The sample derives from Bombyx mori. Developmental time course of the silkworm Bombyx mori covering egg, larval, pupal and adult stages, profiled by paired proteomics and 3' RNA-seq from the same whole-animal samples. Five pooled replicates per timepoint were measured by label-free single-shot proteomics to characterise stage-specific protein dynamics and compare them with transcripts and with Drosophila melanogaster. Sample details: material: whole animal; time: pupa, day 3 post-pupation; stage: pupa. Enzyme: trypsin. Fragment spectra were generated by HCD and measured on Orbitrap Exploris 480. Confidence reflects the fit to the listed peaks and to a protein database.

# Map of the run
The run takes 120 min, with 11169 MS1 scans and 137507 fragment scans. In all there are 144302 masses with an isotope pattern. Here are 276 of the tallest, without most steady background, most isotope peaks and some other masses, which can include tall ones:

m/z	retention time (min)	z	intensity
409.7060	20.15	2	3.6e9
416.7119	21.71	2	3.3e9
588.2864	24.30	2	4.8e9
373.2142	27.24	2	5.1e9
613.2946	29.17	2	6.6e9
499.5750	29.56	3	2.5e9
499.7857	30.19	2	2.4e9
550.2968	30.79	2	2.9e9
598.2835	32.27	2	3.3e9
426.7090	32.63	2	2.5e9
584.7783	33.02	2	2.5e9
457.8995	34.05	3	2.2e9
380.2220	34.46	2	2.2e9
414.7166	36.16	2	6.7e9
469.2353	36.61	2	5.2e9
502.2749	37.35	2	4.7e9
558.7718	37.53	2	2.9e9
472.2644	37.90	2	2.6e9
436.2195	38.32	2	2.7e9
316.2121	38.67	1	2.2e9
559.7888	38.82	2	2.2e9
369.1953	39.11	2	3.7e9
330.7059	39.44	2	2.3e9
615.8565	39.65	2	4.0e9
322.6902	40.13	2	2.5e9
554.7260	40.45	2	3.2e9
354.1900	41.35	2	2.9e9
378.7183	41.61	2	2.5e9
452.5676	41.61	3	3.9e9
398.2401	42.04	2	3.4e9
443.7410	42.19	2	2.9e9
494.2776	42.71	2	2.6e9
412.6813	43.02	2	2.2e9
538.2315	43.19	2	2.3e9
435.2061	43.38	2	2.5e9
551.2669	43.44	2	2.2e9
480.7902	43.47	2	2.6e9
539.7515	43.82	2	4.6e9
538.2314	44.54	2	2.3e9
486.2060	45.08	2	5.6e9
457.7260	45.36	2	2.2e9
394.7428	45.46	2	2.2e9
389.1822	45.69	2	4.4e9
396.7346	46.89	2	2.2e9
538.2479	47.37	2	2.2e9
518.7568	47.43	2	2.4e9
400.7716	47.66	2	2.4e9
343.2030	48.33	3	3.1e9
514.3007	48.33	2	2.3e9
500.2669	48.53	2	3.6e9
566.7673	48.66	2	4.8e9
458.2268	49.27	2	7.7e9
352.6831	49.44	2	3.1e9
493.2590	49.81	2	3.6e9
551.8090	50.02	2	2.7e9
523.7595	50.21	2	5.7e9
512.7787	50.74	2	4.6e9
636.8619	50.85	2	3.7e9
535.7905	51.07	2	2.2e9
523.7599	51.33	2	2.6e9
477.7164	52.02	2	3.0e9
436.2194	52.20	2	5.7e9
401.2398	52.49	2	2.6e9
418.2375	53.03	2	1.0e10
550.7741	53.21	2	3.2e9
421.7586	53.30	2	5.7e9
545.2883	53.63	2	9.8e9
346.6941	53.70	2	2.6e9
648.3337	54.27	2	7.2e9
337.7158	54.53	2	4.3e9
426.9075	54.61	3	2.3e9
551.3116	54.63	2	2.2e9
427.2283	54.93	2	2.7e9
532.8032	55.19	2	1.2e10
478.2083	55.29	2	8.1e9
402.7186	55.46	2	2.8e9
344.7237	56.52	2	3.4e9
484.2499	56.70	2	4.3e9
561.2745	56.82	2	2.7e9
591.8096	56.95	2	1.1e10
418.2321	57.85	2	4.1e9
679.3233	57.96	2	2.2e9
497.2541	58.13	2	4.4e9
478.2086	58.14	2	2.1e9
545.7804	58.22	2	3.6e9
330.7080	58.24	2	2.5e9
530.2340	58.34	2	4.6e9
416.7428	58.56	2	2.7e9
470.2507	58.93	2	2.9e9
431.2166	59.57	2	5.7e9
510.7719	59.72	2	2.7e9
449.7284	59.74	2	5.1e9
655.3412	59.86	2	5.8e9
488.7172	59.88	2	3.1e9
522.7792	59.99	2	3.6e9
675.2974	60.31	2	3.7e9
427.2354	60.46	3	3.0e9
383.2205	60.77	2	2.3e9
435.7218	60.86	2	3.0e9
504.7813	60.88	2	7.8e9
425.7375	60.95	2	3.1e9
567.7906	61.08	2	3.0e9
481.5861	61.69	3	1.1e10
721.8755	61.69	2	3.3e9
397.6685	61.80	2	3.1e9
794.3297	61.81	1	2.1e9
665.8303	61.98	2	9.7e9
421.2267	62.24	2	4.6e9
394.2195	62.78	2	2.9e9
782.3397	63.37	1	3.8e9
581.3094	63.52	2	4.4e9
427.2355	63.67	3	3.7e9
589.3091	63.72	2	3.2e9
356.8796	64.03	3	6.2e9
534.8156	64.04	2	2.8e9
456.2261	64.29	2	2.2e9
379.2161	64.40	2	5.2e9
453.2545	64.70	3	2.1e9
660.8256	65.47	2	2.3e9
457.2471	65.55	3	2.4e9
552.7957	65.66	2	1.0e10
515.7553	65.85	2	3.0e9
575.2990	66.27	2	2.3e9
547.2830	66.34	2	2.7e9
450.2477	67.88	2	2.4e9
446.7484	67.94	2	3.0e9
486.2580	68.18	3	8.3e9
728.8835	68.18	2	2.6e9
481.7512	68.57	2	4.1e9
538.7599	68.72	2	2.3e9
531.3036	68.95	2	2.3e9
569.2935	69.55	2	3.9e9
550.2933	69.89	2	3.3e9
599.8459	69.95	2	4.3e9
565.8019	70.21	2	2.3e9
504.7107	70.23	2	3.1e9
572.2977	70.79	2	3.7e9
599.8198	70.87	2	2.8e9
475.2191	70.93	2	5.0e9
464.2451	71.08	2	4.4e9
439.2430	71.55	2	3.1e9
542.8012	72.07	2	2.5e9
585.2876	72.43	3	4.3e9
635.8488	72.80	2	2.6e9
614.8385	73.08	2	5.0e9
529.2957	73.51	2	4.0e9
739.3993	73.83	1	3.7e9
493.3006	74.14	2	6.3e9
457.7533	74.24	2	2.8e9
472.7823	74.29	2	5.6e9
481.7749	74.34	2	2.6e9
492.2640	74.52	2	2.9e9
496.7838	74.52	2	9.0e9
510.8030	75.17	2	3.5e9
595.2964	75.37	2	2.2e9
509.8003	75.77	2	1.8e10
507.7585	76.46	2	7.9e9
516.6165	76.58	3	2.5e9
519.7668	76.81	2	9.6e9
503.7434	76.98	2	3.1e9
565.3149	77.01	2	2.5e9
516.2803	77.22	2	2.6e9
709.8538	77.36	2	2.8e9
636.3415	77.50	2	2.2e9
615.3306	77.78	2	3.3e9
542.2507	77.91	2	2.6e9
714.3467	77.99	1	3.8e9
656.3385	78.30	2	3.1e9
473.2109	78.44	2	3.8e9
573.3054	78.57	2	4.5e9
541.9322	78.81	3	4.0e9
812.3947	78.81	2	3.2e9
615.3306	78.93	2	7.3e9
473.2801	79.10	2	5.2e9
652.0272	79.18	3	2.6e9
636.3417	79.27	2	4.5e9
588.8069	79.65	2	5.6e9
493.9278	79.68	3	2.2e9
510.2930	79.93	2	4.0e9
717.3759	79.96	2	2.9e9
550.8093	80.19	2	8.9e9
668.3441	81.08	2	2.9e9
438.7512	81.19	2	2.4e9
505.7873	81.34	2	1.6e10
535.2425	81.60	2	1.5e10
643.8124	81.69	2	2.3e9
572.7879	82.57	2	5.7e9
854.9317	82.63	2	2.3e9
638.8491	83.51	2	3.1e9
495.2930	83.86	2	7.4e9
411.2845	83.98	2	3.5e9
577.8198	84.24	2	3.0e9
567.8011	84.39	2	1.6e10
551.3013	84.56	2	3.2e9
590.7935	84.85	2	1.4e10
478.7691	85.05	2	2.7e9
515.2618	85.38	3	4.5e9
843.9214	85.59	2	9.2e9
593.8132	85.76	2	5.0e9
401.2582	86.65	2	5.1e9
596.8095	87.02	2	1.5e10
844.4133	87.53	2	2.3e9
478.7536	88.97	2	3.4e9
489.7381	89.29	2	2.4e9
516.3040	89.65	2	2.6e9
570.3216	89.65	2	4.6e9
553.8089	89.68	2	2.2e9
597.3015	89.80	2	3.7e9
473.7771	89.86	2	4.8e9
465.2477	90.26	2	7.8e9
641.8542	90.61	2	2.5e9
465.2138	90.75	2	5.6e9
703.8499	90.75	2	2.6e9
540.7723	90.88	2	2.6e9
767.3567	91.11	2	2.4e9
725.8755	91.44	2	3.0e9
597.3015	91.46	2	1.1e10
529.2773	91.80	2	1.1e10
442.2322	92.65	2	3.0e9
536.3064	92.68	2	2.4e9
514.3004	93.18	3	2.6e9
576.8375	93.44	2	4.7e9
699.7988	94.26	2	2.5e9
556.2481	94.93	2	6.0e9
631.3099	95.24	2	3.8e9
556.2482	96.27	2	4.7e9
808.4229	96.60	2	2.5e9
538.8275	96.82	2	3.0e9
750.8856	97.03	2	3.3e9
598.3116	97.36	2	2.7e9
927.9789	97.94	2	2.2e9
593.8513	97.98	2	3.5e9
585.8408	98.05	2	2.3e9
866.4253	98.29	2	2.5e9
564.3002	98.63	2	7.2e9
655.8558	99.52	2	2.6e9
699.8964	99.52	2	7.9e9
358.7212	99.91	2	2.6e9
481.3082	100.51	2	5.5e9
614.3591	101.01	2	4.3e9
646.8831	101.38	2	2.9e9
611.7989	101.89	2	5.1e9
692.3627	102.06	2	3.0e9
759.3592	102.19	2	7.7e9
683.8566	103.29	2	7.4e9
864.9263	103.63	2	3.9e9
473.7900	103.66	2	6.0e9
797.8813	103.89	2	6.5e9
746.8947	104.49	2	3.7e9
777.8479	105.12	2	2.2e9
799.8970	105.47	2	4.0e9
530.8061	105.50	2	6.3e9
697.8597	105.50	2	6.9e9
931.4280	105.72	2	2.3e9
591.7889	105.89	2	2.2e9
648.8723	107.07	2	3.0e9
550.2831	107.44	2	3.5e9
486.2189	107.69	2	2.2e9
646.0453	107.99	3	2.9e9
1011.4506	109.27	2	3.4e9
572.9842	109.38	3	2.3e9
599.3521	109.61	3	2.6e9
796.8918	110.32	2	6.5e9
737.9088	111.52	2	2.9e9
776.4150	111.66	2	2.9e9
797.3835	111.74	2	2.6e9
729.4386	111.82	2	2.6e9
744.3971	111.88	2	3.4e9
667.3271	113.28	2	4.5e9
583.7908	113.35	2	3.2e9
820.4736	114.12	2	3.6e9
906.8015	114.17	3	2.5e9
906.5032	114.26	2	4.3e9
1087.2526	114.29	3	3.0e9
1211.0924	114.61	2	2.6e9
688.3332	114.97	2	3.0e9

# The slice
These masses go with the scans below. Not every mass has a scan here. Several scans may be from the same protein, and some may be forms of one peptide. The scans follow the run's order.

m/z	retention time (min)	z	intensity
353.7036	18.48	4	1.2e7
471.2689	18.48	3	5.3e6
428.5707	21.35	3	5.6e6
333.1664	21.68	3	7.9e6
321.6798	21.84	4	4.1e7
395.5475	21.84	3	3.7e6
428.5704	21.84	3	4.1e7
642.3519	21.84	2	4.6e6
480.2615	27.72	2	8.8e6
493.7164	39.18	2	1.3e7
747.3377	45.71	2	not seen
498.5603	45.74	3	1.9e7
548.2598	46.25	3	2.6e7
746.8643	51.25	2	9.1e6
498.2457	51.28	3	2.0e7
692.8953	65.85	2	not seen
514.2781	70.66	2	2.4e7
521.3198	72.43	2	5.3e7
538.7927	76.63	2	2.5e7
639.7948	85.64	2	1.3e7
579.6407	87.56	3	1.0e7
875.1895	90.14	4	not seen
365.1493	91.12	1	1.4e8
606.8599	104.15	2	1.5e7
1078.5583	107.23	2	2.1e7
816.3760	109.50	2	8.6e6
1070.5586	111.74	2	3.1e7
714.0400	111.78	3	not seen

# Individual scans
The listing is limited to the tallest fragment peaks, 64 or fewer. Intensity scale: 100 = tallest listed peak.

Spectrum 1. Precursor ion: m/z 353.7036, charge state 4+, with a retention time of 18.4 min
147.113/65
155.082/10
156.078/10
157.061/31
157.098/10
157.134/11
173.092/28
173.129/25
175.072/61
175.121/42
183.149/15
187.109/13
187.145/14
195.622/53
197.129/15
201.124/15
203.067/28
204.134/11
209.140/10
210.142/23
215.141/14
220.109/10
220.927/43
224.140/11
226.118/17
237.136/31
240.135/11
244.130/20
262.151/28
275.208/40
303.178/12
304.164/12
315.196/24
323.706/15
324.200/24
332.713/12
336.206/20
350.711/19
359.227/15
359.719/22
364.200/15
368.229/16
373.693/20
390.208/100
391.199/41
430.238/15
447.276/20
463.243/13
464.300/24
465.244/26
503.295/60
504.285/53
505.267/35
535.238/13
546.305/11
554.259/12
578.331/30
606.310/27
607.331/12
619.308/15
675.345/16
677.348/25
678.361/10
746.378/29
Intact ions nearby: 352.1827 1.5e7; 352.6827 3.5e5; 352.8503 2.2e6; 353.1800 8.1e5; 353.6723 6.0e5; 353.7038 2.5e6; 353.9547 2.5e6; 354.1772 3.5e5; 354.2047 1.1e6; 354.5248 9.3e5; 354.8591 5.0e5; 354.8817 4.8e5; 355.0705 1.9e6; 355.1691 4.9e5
Interpreted peaks: y1 +K (147.11) | y2 +K (275.21) | y3++ +D (195.62) | y4 +D (505.27) | y5 +T (606.31) | y6 +A (677.35) | b4 (464.30) | b6++ +VT (332.71) | b7++ +A (368.23) | y3-NH3++ (187.11) | y4-H2O++ (244.13) | b4-NH3 (447.28) | b4-NH3++ (224.14) | b6-H2O++ (323.71) | b6-NH3++ (324.20) | b7-H2O++ (359.23) | b7-NH3++ (359.72) | int VVH (336.21)
Suggested sequence: KVVHVTAATDDKK - 99%

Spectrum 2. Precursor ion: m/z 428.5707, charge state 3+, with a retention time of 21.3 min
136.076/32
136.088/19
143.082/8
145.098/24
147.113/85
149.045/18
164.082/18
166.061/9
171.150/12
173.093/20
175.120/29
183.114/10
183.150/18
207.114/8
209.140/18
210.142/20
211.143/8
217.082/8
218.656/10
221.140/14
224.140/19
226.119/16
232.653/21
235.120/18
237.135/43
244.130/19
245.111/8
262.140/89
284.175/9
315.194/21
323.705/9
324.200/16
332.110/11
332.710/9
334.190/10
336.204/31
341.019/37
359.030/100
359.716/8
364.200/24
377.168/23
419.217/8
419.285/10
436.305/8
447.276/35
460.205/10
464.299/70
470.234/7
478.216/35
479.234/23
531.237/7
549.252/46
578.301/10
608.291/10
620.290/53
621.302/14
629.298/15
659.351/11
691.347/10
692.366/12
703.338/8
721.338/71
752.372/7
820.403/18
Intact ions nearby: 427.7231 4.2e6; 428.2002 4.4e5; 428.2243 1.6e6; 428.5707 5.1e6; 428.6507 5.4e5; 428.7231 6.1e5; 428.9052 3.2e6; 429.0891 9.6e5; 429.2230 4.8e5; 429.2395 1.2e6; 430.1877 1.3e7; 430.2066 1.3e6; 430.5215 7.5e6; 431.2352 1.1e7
Relative to scan 1, this peptide measures about 128.10 Da lighter. Recurring here: scan 1's b4, b6++ and y1. Moved by the same mass: scan 1's y4 to 377.17 (y3 here), y5 to 478.22 (y4 here), y6 to 549.25 (y5 here).
Interpreted peaks: y1 +K (147.11) | y2 +D (262.14) | y3 +D (377.17) | y4 +T (478.22) | y5 +A (549.25) | y6 +A (620.29) | y7 +T (721.34) | y8 +V (820.40) | y9++ +H (479.23) | y11++ +VV (578.30) | b4 (464.30) | b4++ (232.65) | b6++ +VT (332.71) | y2-H2O (244.13) | y2-NH3 (245.11) | y4-H2O (460.21) | y5-H2O (531.24) | y9-H2O++ (470.23) | b2-NH3 (211.14) | b4-NH3 (447.28) | b4-NH3++ (224.14) | b6-H2O++ (323.71) | b6-NH3++ (324.20) | b7-NH3++ (359.72) | a4 (436.31) | int AA (143.08) | int TA-CO (145.10) | int TA (173.09) | int VH-CO (209.14) | int TD (217.08) | int VH (237.14) | int TDD (332.11) | int VVH (336.20)
Suggested sequence: KVVHVTAATDDK - 99%

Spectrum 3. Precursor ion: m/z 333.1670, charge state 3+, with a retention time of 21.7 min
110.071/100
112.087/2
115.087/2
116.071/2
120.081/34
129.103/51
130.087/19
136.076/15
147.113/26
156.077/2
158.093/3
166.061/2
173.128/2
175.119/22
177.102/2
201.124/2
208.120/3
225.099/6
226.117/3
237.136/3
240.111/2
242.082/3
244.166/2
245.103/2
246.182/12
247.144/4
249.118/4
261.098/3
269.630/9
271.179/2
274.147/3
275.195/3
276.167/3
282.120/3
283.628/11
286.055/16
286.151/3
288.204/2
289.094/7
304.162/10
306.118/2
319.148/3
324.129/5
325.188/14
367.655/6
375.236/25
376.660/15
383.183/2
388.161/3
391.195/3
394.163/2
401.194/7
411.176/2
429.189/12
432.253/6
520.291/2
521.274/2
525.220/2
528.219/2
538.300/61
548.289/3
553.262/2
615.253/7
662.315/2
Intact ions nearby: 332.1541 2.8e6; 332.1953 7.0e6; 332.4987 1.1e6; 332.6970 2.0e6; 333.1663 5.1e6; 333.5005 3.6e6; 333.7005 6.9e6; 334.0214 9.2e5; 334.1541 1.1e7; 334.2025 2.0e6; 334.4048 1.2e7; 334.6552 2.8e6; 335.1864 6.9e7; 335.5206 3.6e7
Interpreted peaks: y1 +K (147.11) | y2 +V (246.18) | b2 +HS (225.10) | b3 +G (282.12) | b4 +F (429.19) | b5++ +H (283.63) | b6++ +A (319.15) | b7++ +D (376.66) | y1-H2O (129.10) | y1-NH3 (130.09) | b4-H2O (411.18) | b7-H2O++ (367.66) | a4 (401.19) | int HAD (324.13) | immonium H (110.07) | immonium F (120.08)
Suggested sequence: HSGFHADVK - 99%

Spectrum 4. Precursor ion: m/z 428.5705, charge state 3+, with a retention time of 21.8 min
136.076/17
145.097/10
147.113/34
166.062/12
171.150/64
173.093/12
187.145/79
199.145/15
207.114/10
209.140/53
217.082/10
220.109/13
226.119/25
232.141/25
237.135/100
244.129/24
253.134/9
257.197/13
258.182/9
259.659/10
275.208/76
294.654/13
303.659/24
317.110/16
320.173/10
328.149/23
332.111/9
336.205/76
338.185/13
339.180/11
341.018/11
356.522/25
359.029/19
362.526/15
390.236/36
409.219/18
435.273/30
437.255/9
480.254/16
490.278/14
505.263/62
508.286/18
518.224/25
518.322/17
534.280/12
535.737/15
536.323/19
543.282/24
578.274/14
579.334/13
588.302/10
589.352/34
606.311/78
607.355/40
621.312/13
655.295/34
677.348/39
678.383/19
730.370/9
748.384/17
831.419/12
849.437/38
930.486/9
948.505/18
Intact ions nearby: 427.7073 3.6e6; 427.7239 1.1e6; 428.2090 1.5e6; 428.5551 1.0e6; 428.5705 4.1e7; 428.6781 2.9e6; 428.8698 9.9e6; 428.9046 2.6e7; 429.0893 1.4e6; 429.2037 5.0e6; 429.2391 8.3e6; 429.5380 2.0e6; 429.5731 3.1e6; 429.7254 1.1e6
Relative to scan 1, this peptide measures about 128.10 Da lighter. The peaks in common include scan 1's y1, y2, y4, y5 and y6. Moved by the same mass: scan 1's b4 to 336.21 (b3 here).
Interpreted peaks: y1 +K (147.11) | y2 +K (275.21) | y3 +D (390.24) | y4 +D (505.26) | y4++ (253.13) | y5 +T (606.31) | y5++ (303.66) | y6 +A (677.35) | y6++ (339.18) | y7 +A (748.38) | y8 +T (849.44) | y9 +V (948.51) | y10++ +H (543.28) | y10+++ (362.53) | b2 +VV (199.15) | b3 +H (336.21) | b4 +V (435.27) | b5 +T (536.32) | b6 +A (607.36) | y2-H2O (257.20) | y2-NH3 (258.18) | y4-H2O++ (244.13) | y5-H2O (588.30) | y5-H2O++ (294.65) | y7-H2O (730.37) | y8-H2O (831.42) | y9-H2O (930.49) | y10-H2O++ (534.28) | b5-H2O++ (259.66) | b6-H2O (589.35) | a2 (171.15) | int TA-CO (145.10) | int TA (173.09) | int VH-CO (209.14) | int TD (217.08) | int VH (237.14) | int HVT-H2O (320.17) | int TDD (332.11) | int HVT (338.19) | int HVTA (409.22) | int VHVT (437.26)
Suggested sequence: VVHVTAATDDKK - 99%

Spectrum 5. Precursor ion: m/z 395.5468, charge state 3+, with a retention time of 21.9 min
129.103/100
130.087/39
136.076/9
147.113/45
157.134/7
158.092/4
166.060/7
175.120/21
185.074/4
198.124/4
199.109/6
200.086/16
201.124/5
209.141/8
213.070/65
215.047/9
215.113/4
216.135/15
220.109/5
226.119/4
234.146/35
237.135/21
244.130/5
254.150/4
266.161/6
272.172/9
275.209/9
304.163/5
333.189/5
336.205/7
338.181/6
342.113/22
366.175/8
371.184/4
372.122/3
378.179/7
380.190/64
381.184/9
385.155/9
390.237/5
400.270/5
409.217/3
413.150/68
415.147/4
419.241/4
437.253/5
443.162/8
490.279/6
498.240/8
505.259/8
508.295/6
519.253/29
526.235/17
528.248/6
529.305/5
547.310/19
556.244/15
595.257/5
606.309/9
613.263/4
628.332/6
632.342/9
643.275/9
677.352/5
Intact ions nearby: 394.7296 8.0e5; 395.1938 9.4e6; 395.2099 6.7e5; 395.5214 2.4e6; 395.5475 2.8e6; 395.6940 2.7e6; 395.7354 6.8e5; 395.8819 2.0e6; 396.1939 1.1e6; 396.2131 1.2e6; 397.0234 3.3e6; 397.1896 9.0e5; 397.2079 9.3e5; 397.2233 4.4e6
Against scan 4, the neutral mass is about 99.07 Da lighter. The two peak together, so the shorter may have broken off the longer in the ion source. Shared peaks include scan 4's y1, y2, y3, y4, y5 and y6. Moved by the same mass: that scan's b3 to 237.14 (b2 here), b4 to 336.21 (b3 here), b5 to 437.25 (b4 here), b6 to 508.30 (b5 here).
Interpreted peaks: y1 +K (147.11) | y2 +K (275.21) | y3 +D (390.24) | y4 +D (505.26) | y5 +T (606.31) | y6 +A (677.35) | b2 +VH (237.14) | b3 +V (336.21) | b4 +T (437.25) | b5 +A (508.30) | y1-H2O (129.10) | y1-NH3 (130.09) | y4-H2O++ (244.13) | b4-H2O (419.24) | b5-H2O (490.28) | a2 (209.14) | int HVT (338.18)
Suggested sequence: VHVTAATDDKK - 99%

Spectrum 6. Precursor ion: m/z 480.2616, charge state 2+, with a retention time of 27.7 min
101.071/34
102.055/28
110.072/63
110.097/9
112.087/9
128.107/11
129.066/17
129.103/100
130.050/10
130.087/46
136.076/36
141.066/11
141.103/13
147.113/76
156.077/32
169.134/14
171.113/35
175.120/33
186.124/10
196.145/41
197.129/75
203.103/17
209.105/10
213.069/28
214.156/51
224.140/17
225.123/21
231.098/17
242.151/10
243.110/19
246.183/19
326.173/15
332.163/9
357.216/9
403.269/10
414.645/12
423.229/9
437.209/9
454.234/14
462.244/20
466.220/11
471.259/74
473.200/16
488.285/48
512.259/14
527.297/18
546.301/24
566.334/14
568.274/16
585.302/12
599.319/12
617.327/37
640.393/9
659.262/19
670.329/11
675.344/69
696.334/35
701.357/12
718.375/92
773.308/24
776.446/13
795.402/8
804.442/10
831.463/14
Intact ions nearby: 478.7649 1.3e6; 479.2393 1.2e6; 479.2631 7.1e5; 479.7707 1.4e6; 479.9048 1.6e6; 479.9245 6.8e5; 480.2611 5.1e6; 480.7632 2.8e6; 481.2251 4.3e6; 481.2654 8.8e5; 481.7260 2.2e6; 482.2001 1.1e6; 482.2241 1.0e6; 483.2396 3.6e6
Interpreted peaks: y1 +K (147.11) | y2 +V (246.18) | y4 +NQ (488.29) | y5 +E (617.33) | y6 +T (718.38) | y7 +L (831.46) | b2 +QL (242.15) | y1-H2O (129.10) | y1-NH3 (130.09) | y3-NH3 (357.22) | y5-H2O (599.32) | b2-H2O (224.14) | b2-NH3 (225.12) | b3-NH3 (326.17) | b4-H2O (454.23) | b5-H2O (568.27) | b6-H2O (696.33) | b7-H2O (795.40) | a1 (101.07) | a2 (214.16) | p-H2O++ (471.26) | int TE-CO (203.10) | int TE (231.10) | int NQ (243.11) | int TENQ (473.20) | immonium E (102.06)
Suggested sequence: QLTENQVK - 99%

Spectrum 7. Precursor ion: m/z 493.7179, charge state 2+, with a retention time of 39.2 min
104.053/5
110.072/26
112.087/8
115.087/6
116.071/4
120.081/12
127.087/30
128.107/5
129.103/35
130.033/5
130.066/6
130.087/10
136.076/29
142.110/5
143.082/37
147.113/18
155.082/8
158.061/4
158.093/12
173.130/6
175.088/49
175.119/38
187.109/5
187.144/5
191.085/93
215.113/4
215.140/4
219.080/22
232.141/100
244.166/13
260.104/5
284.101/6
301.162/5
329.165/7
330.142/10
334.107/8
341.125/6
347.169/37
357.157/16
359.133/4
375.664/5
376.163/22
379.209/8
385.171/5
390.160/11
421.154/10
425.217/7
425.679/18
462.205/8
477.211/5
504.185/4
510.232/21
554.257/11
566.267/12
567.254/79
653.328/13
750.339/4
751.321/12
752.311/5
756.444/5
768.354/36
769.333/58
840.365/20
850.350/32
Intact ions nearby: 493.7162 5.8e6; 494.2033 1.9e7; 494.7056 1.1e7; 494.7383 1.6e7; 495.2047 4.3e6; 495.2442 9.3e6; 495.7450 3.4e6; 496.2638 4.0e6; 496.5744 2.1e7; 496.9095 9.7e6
Interpreted peaks: y1 +R (175.12) | y3 +YS (425.22) | y4 +E (554.26) | y5 +V (653.33) | y6 +D (768.35) | b2 +SM (219.08) | b3 +D (334.11) | y1-NH3 (158.09) | y6-H2O (750.34) | y6-NH3 (751.32) | y6-NH3++ (376.16) | a2 (191.09) | immonium M (104.05) | immonium R-NH3 (112.09) | immonium Y (136.08)
Suggested sequence: SMDVEYSR - 99%

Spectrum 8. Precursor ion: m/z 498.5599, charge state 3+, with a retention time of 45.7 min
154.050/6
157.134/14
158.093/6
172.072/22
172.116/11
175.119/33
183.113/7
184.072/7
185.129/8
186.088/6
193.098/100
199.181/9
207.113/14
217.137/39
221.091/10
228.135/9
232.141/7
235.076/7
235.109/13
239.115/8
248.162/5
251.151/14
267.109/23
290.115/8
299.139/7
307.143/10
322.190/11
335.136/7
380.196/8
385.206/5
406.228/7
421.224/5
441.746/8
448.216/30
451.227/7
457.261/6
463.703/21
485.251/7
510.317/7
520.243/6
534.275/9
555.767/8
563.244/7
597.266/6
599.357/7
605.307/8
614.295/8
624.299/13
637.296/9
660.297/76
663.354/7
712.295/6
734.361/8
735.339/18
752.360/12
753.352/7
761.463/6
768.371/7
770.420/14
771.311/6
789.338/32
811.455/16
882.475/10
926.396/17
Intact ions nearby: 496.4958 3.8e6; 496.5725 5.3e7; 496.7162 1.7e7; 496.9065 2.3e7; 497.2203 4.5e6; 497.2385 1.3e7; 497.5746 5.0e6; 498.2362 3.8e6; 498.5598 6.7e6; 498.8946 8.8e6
Interpreted peaks: y1 +R (175.12) | y4 +GSE (448.22) | y5 +D (563.24) | y6 +P (660.30) | y7 +E (789.34) | y8 +H (926.40) | y8++ (463.70) | y9++ +L (520.24) | y10++ +A (555.77) | y11++ +Y (637.30) | b2 +GY (221.09) | y1-NH3 (158.09) | a2 (193.10) | int AL-CO (157.13) | int AL (185.13) | int YA-CO (207.11) | int YA (235.11) | int HE-CO (239.12) | int LH (251.15) | int HE (267.11) | int ALH (322.19) | int LHE (380.20) | int YALH (485.25)
Suggested sequence: GYYALHEPDGSER - 99%

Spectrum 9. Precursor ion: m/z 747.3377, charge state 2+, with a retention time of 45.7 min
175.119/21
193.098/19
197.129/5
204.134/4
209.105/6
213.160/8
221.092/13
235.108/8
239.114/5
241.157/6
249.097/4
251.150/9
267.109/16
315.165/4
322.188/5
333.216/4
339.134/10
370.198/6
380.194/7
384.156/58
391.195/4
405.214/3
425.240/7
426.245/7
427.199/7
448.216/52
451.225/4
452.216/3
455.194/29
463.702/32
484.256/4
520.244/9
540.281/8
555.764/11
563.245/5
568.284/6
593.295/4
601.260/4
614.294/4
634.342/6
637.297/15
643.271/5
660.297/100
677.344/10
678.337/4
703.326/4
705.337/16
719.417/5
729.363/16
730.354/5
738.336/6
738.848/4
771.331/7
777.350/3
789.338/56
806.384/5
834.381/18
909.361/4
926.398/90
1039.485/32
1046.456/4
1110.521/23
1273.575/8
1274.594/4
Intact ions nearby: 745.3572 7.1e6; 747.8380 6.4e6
Same neutral mass as scan 8, at another charge and at about the same time. Recurring here: scan 8's y5, y6, y7, y8, y8++, y9++, y10++ and y11++.
Interpreted peaks: y1 +R (175.12) | y3 +SE (391.20) | y4 +G (448.22) | y5 +D (563.25) | y6 +P (660.30) | y7 +E (789.34) | y8 +H (926.40) | y8++ (463.70) | y9 +L (1039.49) | y9++ (520.24) | y10 +A (1110.52) | y10++ (555.76) | y11 +Y (1273.58) | y11++ (637.30) | b2 +GY (221.09) | b3 +Y (384.16) | b4 +A (455.19) | b5 +L (568.28) | b6 +H (705.34) | b7 +E (834.38) | b9 +PD (1046.46) | y6-NH3 (643.27) | y7-H2O (771.33) | a2 (193.10) | a4 (427.20) | a5 (540.28) | a6 (677.34) | a7 (806.38) | p-H2O++ (738.34) | int YA (235.11) | int HE-CO (239.11) | int HE-H2O (249.10) | int LH (251.15) | int HE (267.11) | int ALH (322.19) | int LHE (380.19)
Suggested sequence: GYYALHEPDGSER - 99%

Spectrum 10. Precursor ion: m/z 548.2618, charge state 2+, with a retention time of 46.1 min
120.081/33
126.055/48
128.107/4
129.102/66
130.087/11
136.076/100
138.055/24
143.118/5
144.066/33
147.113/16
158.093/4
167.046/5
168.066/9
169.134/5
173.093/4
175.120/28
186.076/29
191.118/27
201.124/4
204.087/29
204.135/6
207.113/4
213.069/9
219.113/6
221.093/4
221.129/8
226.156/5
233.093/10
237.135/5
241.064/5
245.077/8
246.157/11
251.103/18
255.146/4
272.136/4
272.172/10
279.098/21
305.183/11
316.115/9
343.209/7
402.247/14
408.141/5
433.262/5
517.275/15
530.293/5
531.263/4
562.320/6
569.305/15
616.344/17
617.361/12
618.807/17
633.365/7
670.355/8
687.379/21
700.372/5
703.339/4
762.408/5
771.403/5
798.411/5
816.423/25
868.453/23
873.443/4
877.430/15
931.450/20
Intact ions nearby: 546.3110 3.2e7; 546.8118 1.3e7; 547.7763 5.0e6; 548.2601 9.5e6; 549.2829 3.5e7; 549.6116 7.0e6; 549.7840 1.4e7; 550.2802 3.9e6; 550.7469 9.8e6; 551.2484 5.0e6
Interpreted peaks: y1 +R (175.12) | y3 +NL (402.25) | y4 +D (517.28) | y5 +V (616.34) | y6 +A (687.38) | y7 +E (816.42) | y8 +D (931.45) | b2 +YD (279.10) | b3 +E (408.14) | y1-NH3 (158.09) | y6-NH3 (670.36) | y7-H2O (798.41) | a2 (251.10) | int DEA (316.12) | immonium Y (136.08)
Suggested sequence: YDEAVDNLR at M+1 - 99%

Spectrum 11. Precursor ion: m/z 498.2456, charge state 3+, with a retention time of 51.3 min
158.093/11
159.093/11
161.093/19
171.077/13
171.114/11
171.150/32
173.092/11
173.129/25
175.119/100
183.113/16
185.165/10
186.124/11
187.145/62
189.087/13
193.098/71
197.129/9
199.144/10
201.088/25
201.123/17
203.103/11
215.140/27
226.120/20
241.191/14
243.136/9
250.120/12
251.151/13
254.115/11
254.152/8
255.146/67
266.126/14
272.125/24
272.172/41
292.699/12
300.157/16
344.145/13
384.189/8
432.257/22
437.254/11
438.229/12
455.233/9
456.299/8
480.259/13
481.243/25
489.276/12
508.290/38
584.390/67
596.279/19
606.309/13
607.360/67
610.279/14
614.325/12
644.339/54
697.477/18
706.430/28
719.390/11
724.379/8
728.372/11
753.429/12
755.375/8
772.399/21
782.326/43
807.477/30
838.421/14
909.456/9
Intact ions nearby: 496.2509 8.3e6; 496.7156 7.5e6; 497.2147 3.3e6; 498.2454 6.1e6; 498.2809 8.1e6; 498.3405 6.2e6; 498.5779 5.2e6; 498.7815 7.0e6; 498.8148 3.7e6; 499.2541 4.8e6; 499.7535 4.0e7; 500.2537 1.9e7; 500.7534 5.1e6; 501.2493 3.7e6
Interpreted peaks: y1 +R (175.12) | y4 +GSI (432.26) | y6 +PD (644.34) | y7 +Q (772.40) | y8 +H (909.46) | y8++ (455.23) | y1-NH3 (158.09) | y7-NH3 (755.38) | a2 (193.10)
Suggested sequence: GYYSLHQPDGSIR - 90%

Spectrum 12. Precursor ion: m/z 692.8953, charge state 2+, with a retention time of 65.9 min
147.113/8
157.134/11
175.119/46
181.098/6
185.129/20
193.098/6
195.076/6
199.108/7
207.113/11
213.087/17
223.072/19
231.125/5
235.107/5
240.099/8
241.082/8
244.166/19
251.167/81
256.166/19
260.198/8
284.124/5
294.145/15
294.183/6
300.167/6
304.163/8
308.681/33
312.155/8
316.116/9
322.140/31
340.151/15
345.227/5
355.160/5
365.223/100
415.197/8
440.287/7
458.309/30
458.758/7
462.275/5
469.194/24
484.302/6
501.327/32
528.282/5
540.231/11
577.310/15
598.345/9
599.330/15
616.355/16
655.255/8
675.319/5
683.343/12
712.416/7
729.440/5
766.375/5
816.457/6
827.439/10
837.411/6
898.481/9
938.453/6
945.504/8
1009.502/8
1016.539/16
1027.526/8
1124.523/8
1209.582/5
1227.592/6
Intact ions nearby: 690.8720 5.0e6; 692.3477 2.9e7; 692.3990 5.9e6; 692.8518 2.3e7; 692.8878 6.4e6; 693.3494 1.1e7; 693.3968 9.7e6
Interpreted peaks: y1 +K (147.11) | y2 +L (260.20) | y7 (816.46) | y8 +E (945.50) | y9 +A (1016.54) | b2 +LA (185.13) | b3 +A (256.17) | b5 +IA (440.29) | a2 (157.13)
Suggested sequence: LAAIAETQNVNLK - 90%

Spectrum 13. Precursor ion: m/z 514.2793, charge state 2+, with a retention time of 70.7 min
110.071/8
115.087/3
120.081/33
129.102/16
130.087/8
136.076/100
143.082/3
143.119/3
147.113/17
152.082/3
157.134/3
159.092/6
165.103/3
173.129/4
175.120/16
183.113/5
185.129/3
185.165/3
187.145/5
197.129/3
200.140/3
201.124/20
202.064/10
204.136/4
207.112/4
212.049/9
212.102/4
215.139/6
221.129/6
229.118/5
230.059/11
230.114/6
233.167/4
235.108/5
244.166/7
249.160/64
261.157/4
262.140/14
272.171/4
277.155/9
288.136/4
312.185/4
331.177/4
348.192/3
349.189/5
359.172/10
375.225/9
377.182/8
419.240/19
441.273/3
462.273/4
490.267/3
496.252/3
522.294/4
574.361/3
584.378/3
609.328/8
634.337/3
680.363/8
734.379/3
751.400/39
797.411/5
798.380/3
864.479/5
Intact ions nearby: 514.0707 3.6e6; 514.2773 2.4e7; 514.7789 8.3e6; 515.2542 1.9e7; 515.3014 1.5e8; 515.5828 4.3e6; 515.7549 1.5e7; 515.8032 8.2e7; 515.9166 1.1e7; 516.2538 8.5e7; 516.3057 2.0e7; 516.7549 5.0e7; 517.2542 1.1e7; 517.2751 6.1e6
Interpreted peaks: y1 +K (147.11) | y2 +D (262.14) | y3 +I (375.23) | y4 +F (522.29) | y5 +S (609.33) | y6 +A (680.36) | y7 +A (751.40) | y8 +I (864.48) | b2 +YI (277.16) | b3 +A (348.19) | y1-H2O (129.10) | y1-NH3 (130.09) | y7-NH3 (734.38) | a2 (249.16) | int AA-CO (115.09) | int AA (143.08) | int IA-CO (157.13) | int IA (185.13) | int ID-CO (201.12) | int SF-CO (207.11) | int AAS-H2O (212.10) | int ID (229.12) | int AAS (230.11) | int SF (235.11) | int AASF (377.18) | immonium F (120.08) | immonium Y (136.08)
Suggested sequence: YIAASFIDK - 99%

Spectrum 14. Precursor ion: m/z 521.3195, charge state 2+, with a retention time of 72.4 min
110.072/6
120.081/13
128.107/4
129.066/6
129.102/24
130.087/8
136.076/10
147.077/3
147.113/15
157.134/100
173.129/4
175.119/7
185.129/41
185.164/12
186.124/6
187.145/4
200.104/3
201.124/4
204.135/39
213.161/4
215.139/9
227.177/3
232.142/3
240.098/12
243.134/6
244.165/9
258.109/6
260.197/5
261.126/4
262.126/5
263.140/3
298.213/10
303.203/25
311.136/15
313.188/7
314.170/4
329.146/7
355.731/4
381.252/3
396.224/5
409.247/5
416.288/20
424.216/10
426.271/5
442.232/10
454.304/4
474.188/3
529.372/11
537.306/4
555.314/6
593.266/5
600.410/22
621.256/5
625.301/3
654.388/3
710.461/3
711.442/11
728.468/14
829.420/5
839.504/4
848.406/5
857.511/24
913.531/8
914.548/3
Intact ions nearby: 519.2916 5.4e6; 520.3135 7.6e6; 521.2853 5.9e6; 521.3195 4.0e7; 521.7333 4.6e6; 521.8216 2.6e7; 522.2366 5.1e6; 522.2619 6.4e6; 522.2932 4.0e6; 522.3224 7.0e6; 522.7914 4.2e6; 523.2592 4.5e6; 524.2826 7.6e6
Interpreted peaks: y1 +K (147.11) | y2 +G (204.14) | y3 +V (303.20) | y4 +L (416.29) | y5 +L (529.37) | y6 +A (600.41) | y7 +Q (728.47) | y8 +E (857.51) | b2 +AL (185.13) | b3 +E (314.17) | b4 +Q (442.23) | y1-H2O (129.10) | y1-NH3 (130.09) | y2-H2O (186.12) | y7-NH3 (711.44) | y8-H2O (839.50) | b4-H2O (424.22) | a2 (157.13) | int LV-CO (185.16) | int QA (200.10) | int LV (213.16) | int LE-CO (215.14) | int LL (227.18) | int EQ-H2O (240.10) | int LE (243.13) | int EQ (258.11) | int ALL (298.21) | int EQA-H2O (311.14) | int QAL (313.19) | int EQA (329.15) | int QALL (426.27)
Suggested sequence: ALEQALLVGK - 99%

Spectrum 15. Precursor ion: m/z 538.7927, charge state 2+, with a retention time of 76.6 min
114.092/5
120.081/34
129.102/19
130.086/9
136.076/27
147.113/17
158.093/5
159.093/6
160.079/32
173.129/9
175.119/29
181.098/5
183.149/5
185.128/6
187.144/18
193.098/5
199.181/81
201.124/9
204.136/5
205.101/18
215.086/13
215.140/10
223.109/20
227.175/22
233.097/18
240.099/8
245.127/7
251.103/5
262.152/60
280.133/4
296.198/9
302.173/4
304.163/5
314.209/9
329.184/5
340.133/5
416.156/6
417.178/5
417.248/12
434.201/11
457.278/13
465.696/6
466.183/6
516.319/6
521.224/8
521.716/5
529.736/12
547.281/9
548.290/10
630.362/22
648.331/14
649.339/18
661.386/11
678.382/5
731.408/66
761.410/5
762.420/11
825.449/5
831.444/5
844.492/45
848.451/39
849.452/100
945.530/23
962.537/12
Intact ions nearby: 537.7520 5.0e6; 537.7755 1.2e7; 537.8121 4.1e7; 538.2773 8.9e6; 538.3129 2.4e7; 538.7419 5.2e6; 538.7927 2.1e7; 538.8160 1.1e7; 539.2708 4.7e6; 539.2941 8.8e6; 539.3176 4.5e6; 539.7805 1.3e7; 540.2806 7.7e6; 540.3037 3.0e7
Interpreted peaks: y1 +R (175.12) | y2 +E (304.16) | y3 +L (417.25) | y4 +V (516.32) | y5 +N (630.36) | y6 +T (731.41) | y7 +I (844.49) | b2 +MT (233.10) | y1-NH3 (158.09) | b2-H2O (215.09) | a2 (205.10) | int ITN (329.18)
Suggested sequence: MTITNVLER - 99%
Likely interfering peptide: IISLTIGDSR, charge 2, m/z 537.81; its peaks: b2 (227.18) | y2 (262.15) | b3 (314.21) | y4 (434.20) | y6 (648.33) | y8 (848.45)

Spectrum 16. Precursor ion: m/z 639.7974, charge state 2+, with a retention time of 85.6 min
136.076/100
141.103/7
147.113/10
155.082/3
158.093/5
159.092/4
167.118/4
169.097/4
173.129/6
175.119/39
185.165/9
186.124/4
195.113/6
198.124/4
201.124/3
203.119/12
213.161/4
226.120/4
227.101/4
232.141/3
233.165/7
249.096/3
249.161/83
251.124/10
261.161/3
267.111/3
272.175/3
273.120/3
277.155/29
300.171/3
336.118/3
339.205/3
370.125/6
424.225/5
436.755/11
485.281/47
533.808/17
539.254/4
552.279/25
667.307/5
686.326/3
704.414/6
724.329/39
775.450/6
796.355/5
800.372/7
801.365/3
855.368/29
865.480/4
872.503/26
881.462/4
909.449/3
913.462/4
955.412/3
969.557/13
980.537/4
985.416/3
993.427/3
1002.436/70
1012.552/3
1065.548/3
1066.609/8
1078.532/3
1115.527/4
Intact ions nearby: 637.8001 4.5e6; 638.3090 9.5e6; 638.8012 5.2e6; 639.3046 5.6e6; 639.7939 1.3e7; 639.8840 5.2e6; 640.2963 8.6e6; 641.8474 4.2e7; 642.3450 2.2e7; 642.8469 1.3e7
Interpreted peaks: y1 +R (175.12) | y4 +YVD (552.28) | y5 +D (667.31) | y6 +G (724.33) | y7 +M (855.37) | y8 +F (1002.44) | y9 +L (1115.53) | b2 +YL (277.16) | b3 +F (424.23) | y1-NH3 (158.09) | y2-NH3 (273.12) | y8-NH3 (985.42) | a2 (249.16) | int LF-CO (233.17) | int LF (261.16) | int GDY (336.12) | immonium Y (136.08)
Suggested sequence: YLFMGDYVDR - 80% / YIFMGDYVDR - 20%
These differ only by I and L, which have the same mass.

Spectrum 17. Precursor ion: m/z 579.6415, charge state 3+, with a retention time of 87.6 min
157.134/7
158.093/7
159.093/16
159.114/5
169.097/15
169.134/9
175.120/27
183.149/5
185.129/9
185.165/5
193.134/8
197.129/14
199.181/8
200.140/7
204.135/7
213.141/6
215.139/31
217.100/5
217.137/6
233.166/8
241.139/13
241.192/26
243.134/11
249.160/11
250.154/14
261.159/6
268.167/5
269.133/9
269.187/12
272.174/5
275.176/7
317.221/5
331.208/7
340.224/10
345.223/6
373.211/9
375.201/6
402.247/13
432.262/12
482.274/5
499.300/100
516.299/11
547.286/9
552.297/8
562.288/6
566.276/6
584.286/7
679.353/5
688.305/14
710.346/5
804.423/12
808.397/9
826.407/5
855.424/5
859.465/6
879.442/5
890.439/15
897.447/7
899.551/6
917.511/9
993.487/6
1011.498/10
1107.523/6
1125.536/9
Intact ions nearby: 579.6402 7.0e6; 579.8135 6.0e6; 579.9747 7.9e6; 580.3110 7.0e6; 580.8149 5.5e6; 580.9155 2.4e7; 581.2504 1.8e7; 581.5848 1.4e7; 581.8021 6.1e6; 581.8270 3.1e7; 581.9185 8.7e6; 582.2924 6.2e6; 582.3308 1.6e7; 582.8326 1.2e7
Interpreted peaks: y1 +R (175.12) | y3 +VG (331.21) | y4 +A (402.25) | y5 +P (499.30) | y5++ (250.15) | b2 +EI (243.13) | b5 +GFH (584.29) | b7 +LE (826.41) | b8 +A (897.45) | b9 +N (1011.50) | b10 +N (1125.54) | y1-NH3 (158.09) | y5-NH3 (482.27) | b5-H2O (566.28) | b6-H2O (679.35) | b7-H2O (808.40) | b8-H2O (879.44) | b9-H2O (993.49) | b10-H2O (1107.52) | a2 (215.14) | int PA (169.10) | int PAV (268.17)
Suggested sequence: EIGFHLEANNLPAVGR - 99%

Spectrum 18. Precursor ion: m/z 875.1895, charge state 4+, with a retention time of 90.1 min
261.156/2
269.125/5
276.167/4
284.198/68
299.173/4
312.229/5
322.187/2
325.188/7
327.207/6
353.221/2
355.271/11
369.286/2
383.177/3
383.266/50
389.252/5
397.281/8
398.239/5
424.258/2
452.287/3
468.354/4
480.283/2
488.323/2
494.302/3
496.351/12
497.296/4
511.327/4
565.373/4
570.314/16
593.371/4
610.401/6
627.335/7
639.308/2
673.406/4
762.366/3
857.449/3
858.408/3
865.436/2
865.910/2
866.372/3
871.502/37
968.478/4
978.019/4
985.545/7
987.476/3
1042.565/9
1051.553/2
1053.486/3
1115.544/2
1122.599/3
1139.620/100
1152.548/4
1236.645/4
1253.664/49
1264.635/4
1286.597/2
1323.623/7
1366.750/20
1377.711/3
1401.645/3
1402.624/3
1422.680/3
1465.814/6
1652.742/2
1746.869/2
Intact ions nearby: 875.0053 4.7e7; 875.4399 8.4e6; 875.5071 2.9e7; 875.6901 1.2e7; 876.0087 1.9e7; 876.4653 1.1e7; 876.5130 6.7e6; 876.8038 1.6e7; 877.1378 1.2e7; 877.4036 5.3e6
Interpreted peaks: y10 (1152.55) | y12 +GN (1323.62) | y13 +V (1422.68) | y16 +PNL (1746.87) | y9-H2O (987.48) | y16-NH3++ (865.44)
Suggested sequence: IASSVAAPKPLEEDDEVPNLVGNFDEASKQEAK - 60% / anything else - 40%

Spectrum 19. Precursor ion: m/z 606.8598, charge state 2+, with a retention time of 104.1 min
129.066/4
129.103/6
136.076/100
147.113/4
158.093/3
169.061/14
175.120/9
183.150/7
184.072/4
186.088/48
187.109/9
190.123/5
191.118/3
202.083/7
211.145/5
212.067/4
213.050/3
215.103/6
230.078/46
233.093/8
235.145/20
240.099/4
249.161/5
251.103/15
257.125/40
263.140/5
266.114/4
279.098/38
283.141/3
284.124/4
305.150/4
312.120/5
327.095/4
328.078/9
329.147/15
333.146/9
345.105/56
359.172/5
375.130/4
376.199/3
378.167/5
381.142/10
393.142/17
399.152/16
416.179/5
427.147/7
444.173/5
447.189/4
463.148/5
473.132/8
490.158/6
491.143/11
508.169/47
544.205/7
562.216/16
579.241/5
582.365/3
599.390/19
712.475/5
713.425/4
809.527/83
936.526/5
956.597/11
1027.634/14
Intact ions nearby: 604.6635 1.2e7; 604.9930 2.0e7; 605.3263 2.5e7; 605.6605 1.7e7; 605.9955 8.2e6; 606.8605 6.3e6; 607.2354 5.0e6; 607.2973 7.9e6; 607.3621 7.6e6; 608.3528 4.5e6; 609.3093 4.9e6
Interpreted peaks: y1 +R (175.12) | y5 (599.39) | y6 +L (712.48) | y7 +P (809.53) | y8 +F (956.60) | y9 +A (1027.63) | b2 +GQ (186.09) | b3 +A (257.13) | y5-NH3 (582.37) | b2-NH3 (169.06) | b3-NH3 (240.10) | a2 (158.09)
Suggested sequence: GQAFPLPTILR - 99%

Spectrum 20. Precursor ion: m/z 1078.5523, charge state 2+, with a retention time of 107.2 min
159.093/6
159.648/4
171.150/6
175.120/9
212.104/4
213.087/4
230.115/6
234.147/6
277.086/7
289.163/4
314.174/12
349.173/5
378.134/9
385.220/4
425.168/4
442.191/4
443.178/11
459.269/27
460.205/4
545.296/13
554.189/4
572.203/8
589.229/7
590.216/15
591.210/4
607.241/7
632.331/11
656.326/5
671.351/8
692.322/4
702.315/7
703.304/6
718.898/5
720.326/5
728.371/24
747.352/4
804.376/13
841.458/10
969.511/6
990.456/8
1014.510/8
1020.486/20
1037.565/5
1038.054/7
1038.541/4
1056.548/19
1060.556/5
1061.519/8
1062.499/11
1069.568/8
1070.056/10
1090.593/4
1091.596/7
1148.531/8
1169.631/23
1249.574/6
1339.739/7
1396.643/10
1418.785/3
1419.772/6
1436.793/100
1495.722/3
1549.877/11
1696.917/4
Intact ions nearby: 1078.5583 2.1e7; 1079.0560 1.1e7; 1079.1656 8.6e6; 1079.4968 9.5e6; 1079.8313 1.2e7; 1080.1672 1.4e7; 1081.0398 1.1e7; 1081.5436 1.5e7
Interpreted peaks: y1 +R (175.12) | y2 +N (289.16) | y4 +GL (459.27) | y6 +PD (671.35) | y7 +G (728.37) | y8 +L (841.46) | y9 +Q (969.51) | y10 +S (1056.55) | y11 +L (1169.63) | y13 +GI (1339.74) | y14 +P (1436.79) | y14++ (718.90) | y15 +L (1549.88) | y16 +M(ox) (1696.92) | b2 +QT (230.12) | b4 +TE (460.21) | b5 +M(ox) (607.24) | b6 +L (720.33) | y3-NH3 (385.22) | y10-H2O (1038.54) | y14-H2O (1418.79) | y14-NH3 (1419.77) | b2-H2O (212.10) | b2-NH3 (213.09) | b4-H2O (442.19) | b4-NH3 (443.18) | b5-H2O (589.23) | b5-NH3 (590.22) | b6-CH4SO (656.33) | b6-H2O (702.32) | b6-NH3 (703.30) | int EM(ox) (277.09) | int TEM(ox) (378.13)
Suggested sequence: QTTEM(ox)LPGILSQLGPDGLNR - 99%

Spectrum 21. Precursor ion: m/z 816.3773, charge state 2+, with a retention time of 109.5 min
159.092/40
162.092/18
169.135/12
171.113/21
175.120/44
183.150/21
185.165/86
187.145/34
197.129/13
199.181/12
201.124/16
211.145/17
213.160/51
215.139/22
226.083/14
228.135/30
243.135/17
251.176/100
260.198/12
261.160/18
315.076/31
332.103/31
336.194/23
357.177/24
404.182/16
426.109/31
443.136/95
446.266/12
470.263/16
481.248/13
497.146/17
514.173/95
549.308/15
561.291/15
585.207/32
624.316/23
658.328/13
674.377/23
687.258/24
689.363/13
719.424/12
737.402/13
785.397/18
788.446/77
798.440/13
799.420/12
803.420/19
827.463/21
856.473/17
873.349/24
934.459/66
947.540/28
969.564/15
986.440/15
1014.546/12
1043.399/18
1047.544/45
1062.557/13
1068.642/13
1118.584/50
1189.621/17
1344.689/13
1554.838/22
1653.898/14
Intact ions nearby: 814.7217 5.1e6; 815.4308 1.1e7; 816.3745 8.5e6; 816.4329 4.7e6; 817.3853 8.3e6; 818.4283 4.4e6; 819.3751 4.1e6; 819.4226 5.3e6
Interpreted peaks: y2 +LK (260.20) | y4 +DA (446.27) | y5 +D (561.29) | y6 +L (674.38) | y7 +E (803.42) | y8 +M (934.46) | y9 +I (1047.54) | y10 +A (1118.58) | y11 +A (1189.62) | b3 +C(pyrocam)GN (315.08) | b4 +Q (443.14) | b5 +A (514.17) | b6 +A (585.21) | b4-NH3 (426.11) | b5-NH3 (497.15)
Suggested sequence: C(pyrocam)GNQAAIMELDDALK - 70% / anything else - 30%

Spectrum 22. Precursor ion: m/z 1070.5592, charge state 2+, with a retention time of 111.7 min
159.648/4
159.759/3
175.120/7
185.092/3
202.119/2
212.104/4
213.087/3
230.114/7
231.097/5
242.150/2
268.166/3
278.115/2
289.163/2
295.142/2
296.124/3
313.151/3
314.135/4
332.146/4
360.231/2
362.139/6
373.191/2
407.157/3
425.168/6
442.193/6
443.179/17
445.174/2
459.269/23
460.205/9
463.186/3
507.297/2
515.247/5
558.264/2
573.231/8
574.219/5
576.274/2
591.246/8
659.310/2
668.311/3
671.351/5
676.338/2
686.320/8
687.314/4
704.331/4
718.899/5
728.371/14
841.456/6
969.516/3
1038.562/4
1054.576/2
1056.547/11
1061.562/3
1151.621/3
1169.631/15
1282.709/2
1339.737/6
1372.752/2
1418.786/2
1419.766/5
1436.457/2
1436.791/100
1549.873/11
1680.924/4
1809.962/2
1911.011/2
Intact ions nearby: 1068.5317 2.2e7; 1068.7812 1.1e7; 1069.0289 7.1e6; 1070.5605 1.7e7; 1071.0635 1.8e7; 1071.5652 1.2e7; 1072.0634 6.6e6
Against scan 20, this peptide measures about 15.99 Da lighter. The peaks in common include scan 20's y8, y9, y10, y11, y13, y14, y14++ and y15. Moved by the same mass: scan 20's b5 to 591.25, b6 to 704.33, y16 to 1680.92.
Interpreted peaks: y1 +R (175.12) | y2 +N (289.16) | y4 +GL (459.27) | y6 +PD (671.35) | y7 +G (728.37) | y8 +L (841.46) | y9 +Q (969.52) | y10 +S (1056.55) | y11 +L (1169.63) | y12 +I (1282.71) | y13 +G (1339.74) | y14 +P (1436.79) | y14++ (718.90) | y15 +L (1549.87) | y16 +M (1680.92) | y17 +E (1809.96) | y18 +T (1911.01) | b2 +QT (230.11) | b4 +TE (460.21) | b5 +M (591.25) | b6 +L (704.33) | y11-H2O (1151.62) | y14-H2O (1418.79) | y14-NH3 (1419.77) | b2-H2O (212.10) | b2-NH3 (213.09) | b3-H2O (313.15) | b3-NH3 (314.14) | b4-H2O (442.19) | b4-NH3 (443.18) | b5-H2O (573.23) | b5-NH3 (574.22) | b6-H2O (686.32) | a2 (202.12) | a6 (676.34) | p-H2O++ (1061.56) | int TE (231.10) | int QL (242.15) | int LPG (268.17) | int TTE (332.15) | int TEM (362.14) | int TTEM (463.19)
Suggested sequence: QTTEMLPGILSQLGPDGLNR - 99%

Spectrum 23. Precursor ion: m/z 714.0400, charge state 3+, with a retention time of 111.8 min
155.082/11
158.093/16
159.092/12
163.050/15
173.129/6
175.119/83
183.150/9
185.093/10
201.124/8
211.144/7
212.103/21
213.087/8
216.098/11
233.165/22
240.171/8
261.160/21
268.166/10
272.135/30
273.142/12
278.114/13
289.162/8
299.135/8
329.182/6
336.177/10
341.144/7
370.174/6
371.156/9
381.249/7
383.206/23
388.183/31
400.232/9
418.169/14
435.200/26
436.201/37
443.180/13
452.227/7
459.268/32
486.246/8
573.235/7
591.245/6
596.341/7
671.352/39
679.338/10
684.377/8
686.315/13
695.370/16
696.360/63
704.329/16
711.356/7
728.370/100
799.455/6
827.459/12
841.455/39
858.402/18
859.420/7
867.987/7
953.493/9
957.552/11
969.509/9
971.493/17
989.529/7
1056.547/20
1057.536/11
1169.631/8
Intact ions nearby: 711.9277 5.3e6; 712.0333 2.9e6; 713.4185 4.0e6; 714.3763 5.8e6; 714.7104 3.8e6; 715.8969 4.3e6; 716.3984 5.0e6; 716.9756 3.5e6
Same neutral mass as scan 22, in a different charge state and at about the same time. The peaks in common include scan 22's y2, y4, y6, y7, y8, y9, y10 and y11.
Interpreted peaks: y1 +R (175.12) | y2 +N (289.16) | y4 +GL (459.27) | y6 +PD (671.35) | y6++ (336.18) | y7 +G (728.37) | y8 +L (841.46) | y9 +Q (969.51) | y10 +S (1056.55) | y11 +L (1169.63) | b5 (591.25) | b6 +L (704.33) | b8 +PG (858.40) | b9 +I (971.49) | y1-NH3 (158.09) | y2-NH3 (272.14) | b2-H2O (212.10) | b2-NH3 (213.09) | b4-NH3 (443.18) | b5-H2O (573.24) | b6-H2O (686.32) | int PG (155.08) | int LS-CO (173.13) | int LP-CO (183.15) | int LS (201.12) | int LP (211.14) | int SQ (216.10) | int LPG (268.17) | int LSQ (329.18) | int LPGI (381.25) | int PGILSQ (596.34)
Suggested sequence: QTTEMLPGILSQLGPDGLNR - 99%

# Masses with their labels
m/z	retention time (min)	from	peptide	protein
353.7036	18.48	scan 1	KVVHVTAATDDKK	Transcription factor BTF3 (A0A8R2C9N9)
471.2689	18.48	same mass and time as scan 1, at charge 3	KVVHVTAATDDKK	Transcription factor BTF3 (A0A8R2C9N9)
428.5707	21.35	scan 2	KVVHVTAATDDK	Transcription factor BTF3 (A0A8R2C9N9)
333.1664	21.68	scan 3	HSGFHADVK	BmorCPR118
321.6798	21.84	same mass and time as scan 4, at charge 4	VVHVTAATDDKK	Transcription factor BTF3 (A0A8R2C9N9)
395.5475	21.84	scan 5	VHVTAATDDKK	Transcription factor BTF3 (A0A8R2C9N9)
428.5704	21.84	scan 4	VVHVTAATDDKK	Transcription factor BTF3 (A0A8R2C9N9)
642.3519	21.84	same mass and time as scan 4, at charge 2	VVHVTAATDDKK	Transcription factor BTF3 (A0A8R2C9N9)
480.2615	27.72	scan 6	QLTENQVK	Serine/threonine-protein phosphatase (A0A8R2AMW9)
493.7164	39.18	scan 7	SMDVEYSR	Gamma-soluble NSF attachment protein (A0A8R1WPC6)
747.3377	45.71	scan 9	GYYALHEPDGSER	a variant or close relative of BmorCPR118
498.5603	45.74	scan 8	GYYALHEPDGSER	a variant or close relative of BmorCPR118
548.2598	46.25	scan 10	YDEAVDNLR at M+1	Gamma-soluble NSF attachment protein (A0A8R1WPC6)
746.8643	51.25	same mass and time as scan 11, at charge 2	GYYSLHQPDGSIR	BmorCPR118
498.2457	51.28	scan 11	GYYSLHQPDGSIR	BmorCPR118
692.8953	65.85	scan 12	LAAIAETQNVNLK	Cyclin-G-associated kinase (A0A8R2M6S3)
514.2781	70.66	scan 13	YIAASFIDK	Cyclin-G-associated kinase (A0A8R2M6S3)
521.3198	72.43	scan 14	ALEQALLVGK	Gamma-soluble NSF attachment protein (A0A8R1WPC6)
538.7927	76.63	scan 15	MTITNVLER	Cyclin-G-associated kinase (A0A8R2M6S3)
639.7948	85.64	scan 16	YLFMGDYVDR (I or L uncertain)	Serine/threonine-protein phosphatase (A0A8R2AMW9)
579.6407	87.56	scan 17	EIGFHLEANNLPAVGR	Gamma-soluble NSF attachment protein (A0A8R1WPC6)
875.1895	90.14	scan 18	IASSVAAPKPLEEDDEVPNLVGNFDEASKQEAK (uncertain)	Transcription factor BTF3 (A0A8R2C9N9), if the peptide is right
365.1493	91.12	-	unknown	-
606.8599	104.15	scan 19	GQAFPLPTILR	Cyclin-G-associated kinase (A0A8R2M6S3)
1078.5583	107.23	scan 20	QTTEM(ox)LPGILSQLGPDGLNR	Transcription factor BTF3 (A0A8R2C9N9)
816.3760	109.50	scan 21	C(pyrocam)GNQAAIMELDDALK (uncertain)	Serine/threonine-protein phosphatase (A0A8R2AMW9), if the peptide is right
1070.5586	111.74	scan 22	QTTEMLPGILSQLGPDGLNR	Transcription factor BTF3 (A0A8R2C9N9)
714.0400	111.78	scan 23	QTTEMLPGILSQLGPDGLNR	Transcription factor BTF3 (A0A8R2C9N9)

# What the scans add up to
- Scans 1, 2, 4, 5, 20, 22 and 23: 5 peptides of Transcription factor BTF3 (101747148, A0A8R2C9N9). These scans cover residues 26-38 and 93-112 of its 174 residues. Scan 18 may belong here too.
- Scans 3, 8, 9 and 11: 3 peptides of Putative cuticle protein (BmorCPR118, C0H6W0) or of its close relatives.
- Scans 6 and 16: 2 peptides of Serine/threonine-protein phosphatase (101737820, A0A8R2AMW9). These scans cover residues 22-29 and 80-89 of its 309 residues. Scan 21 may belong here too.
- Scans 7, 10, 14 and 17: 4 peptides of Gamma-soluble NSF attachment protein (A0A8R1WPC6). These scans cover residues 76-85, 169-177, 179-194 and 257-264 of its 337 residues.
- Scans 12, 13, 15 and 19: 4 peptides of Cyclin-G-associated kinase (A0A8R2M6S3). These scans cover residues 97-105, 135-145 and 299-320 of its 1167 residues.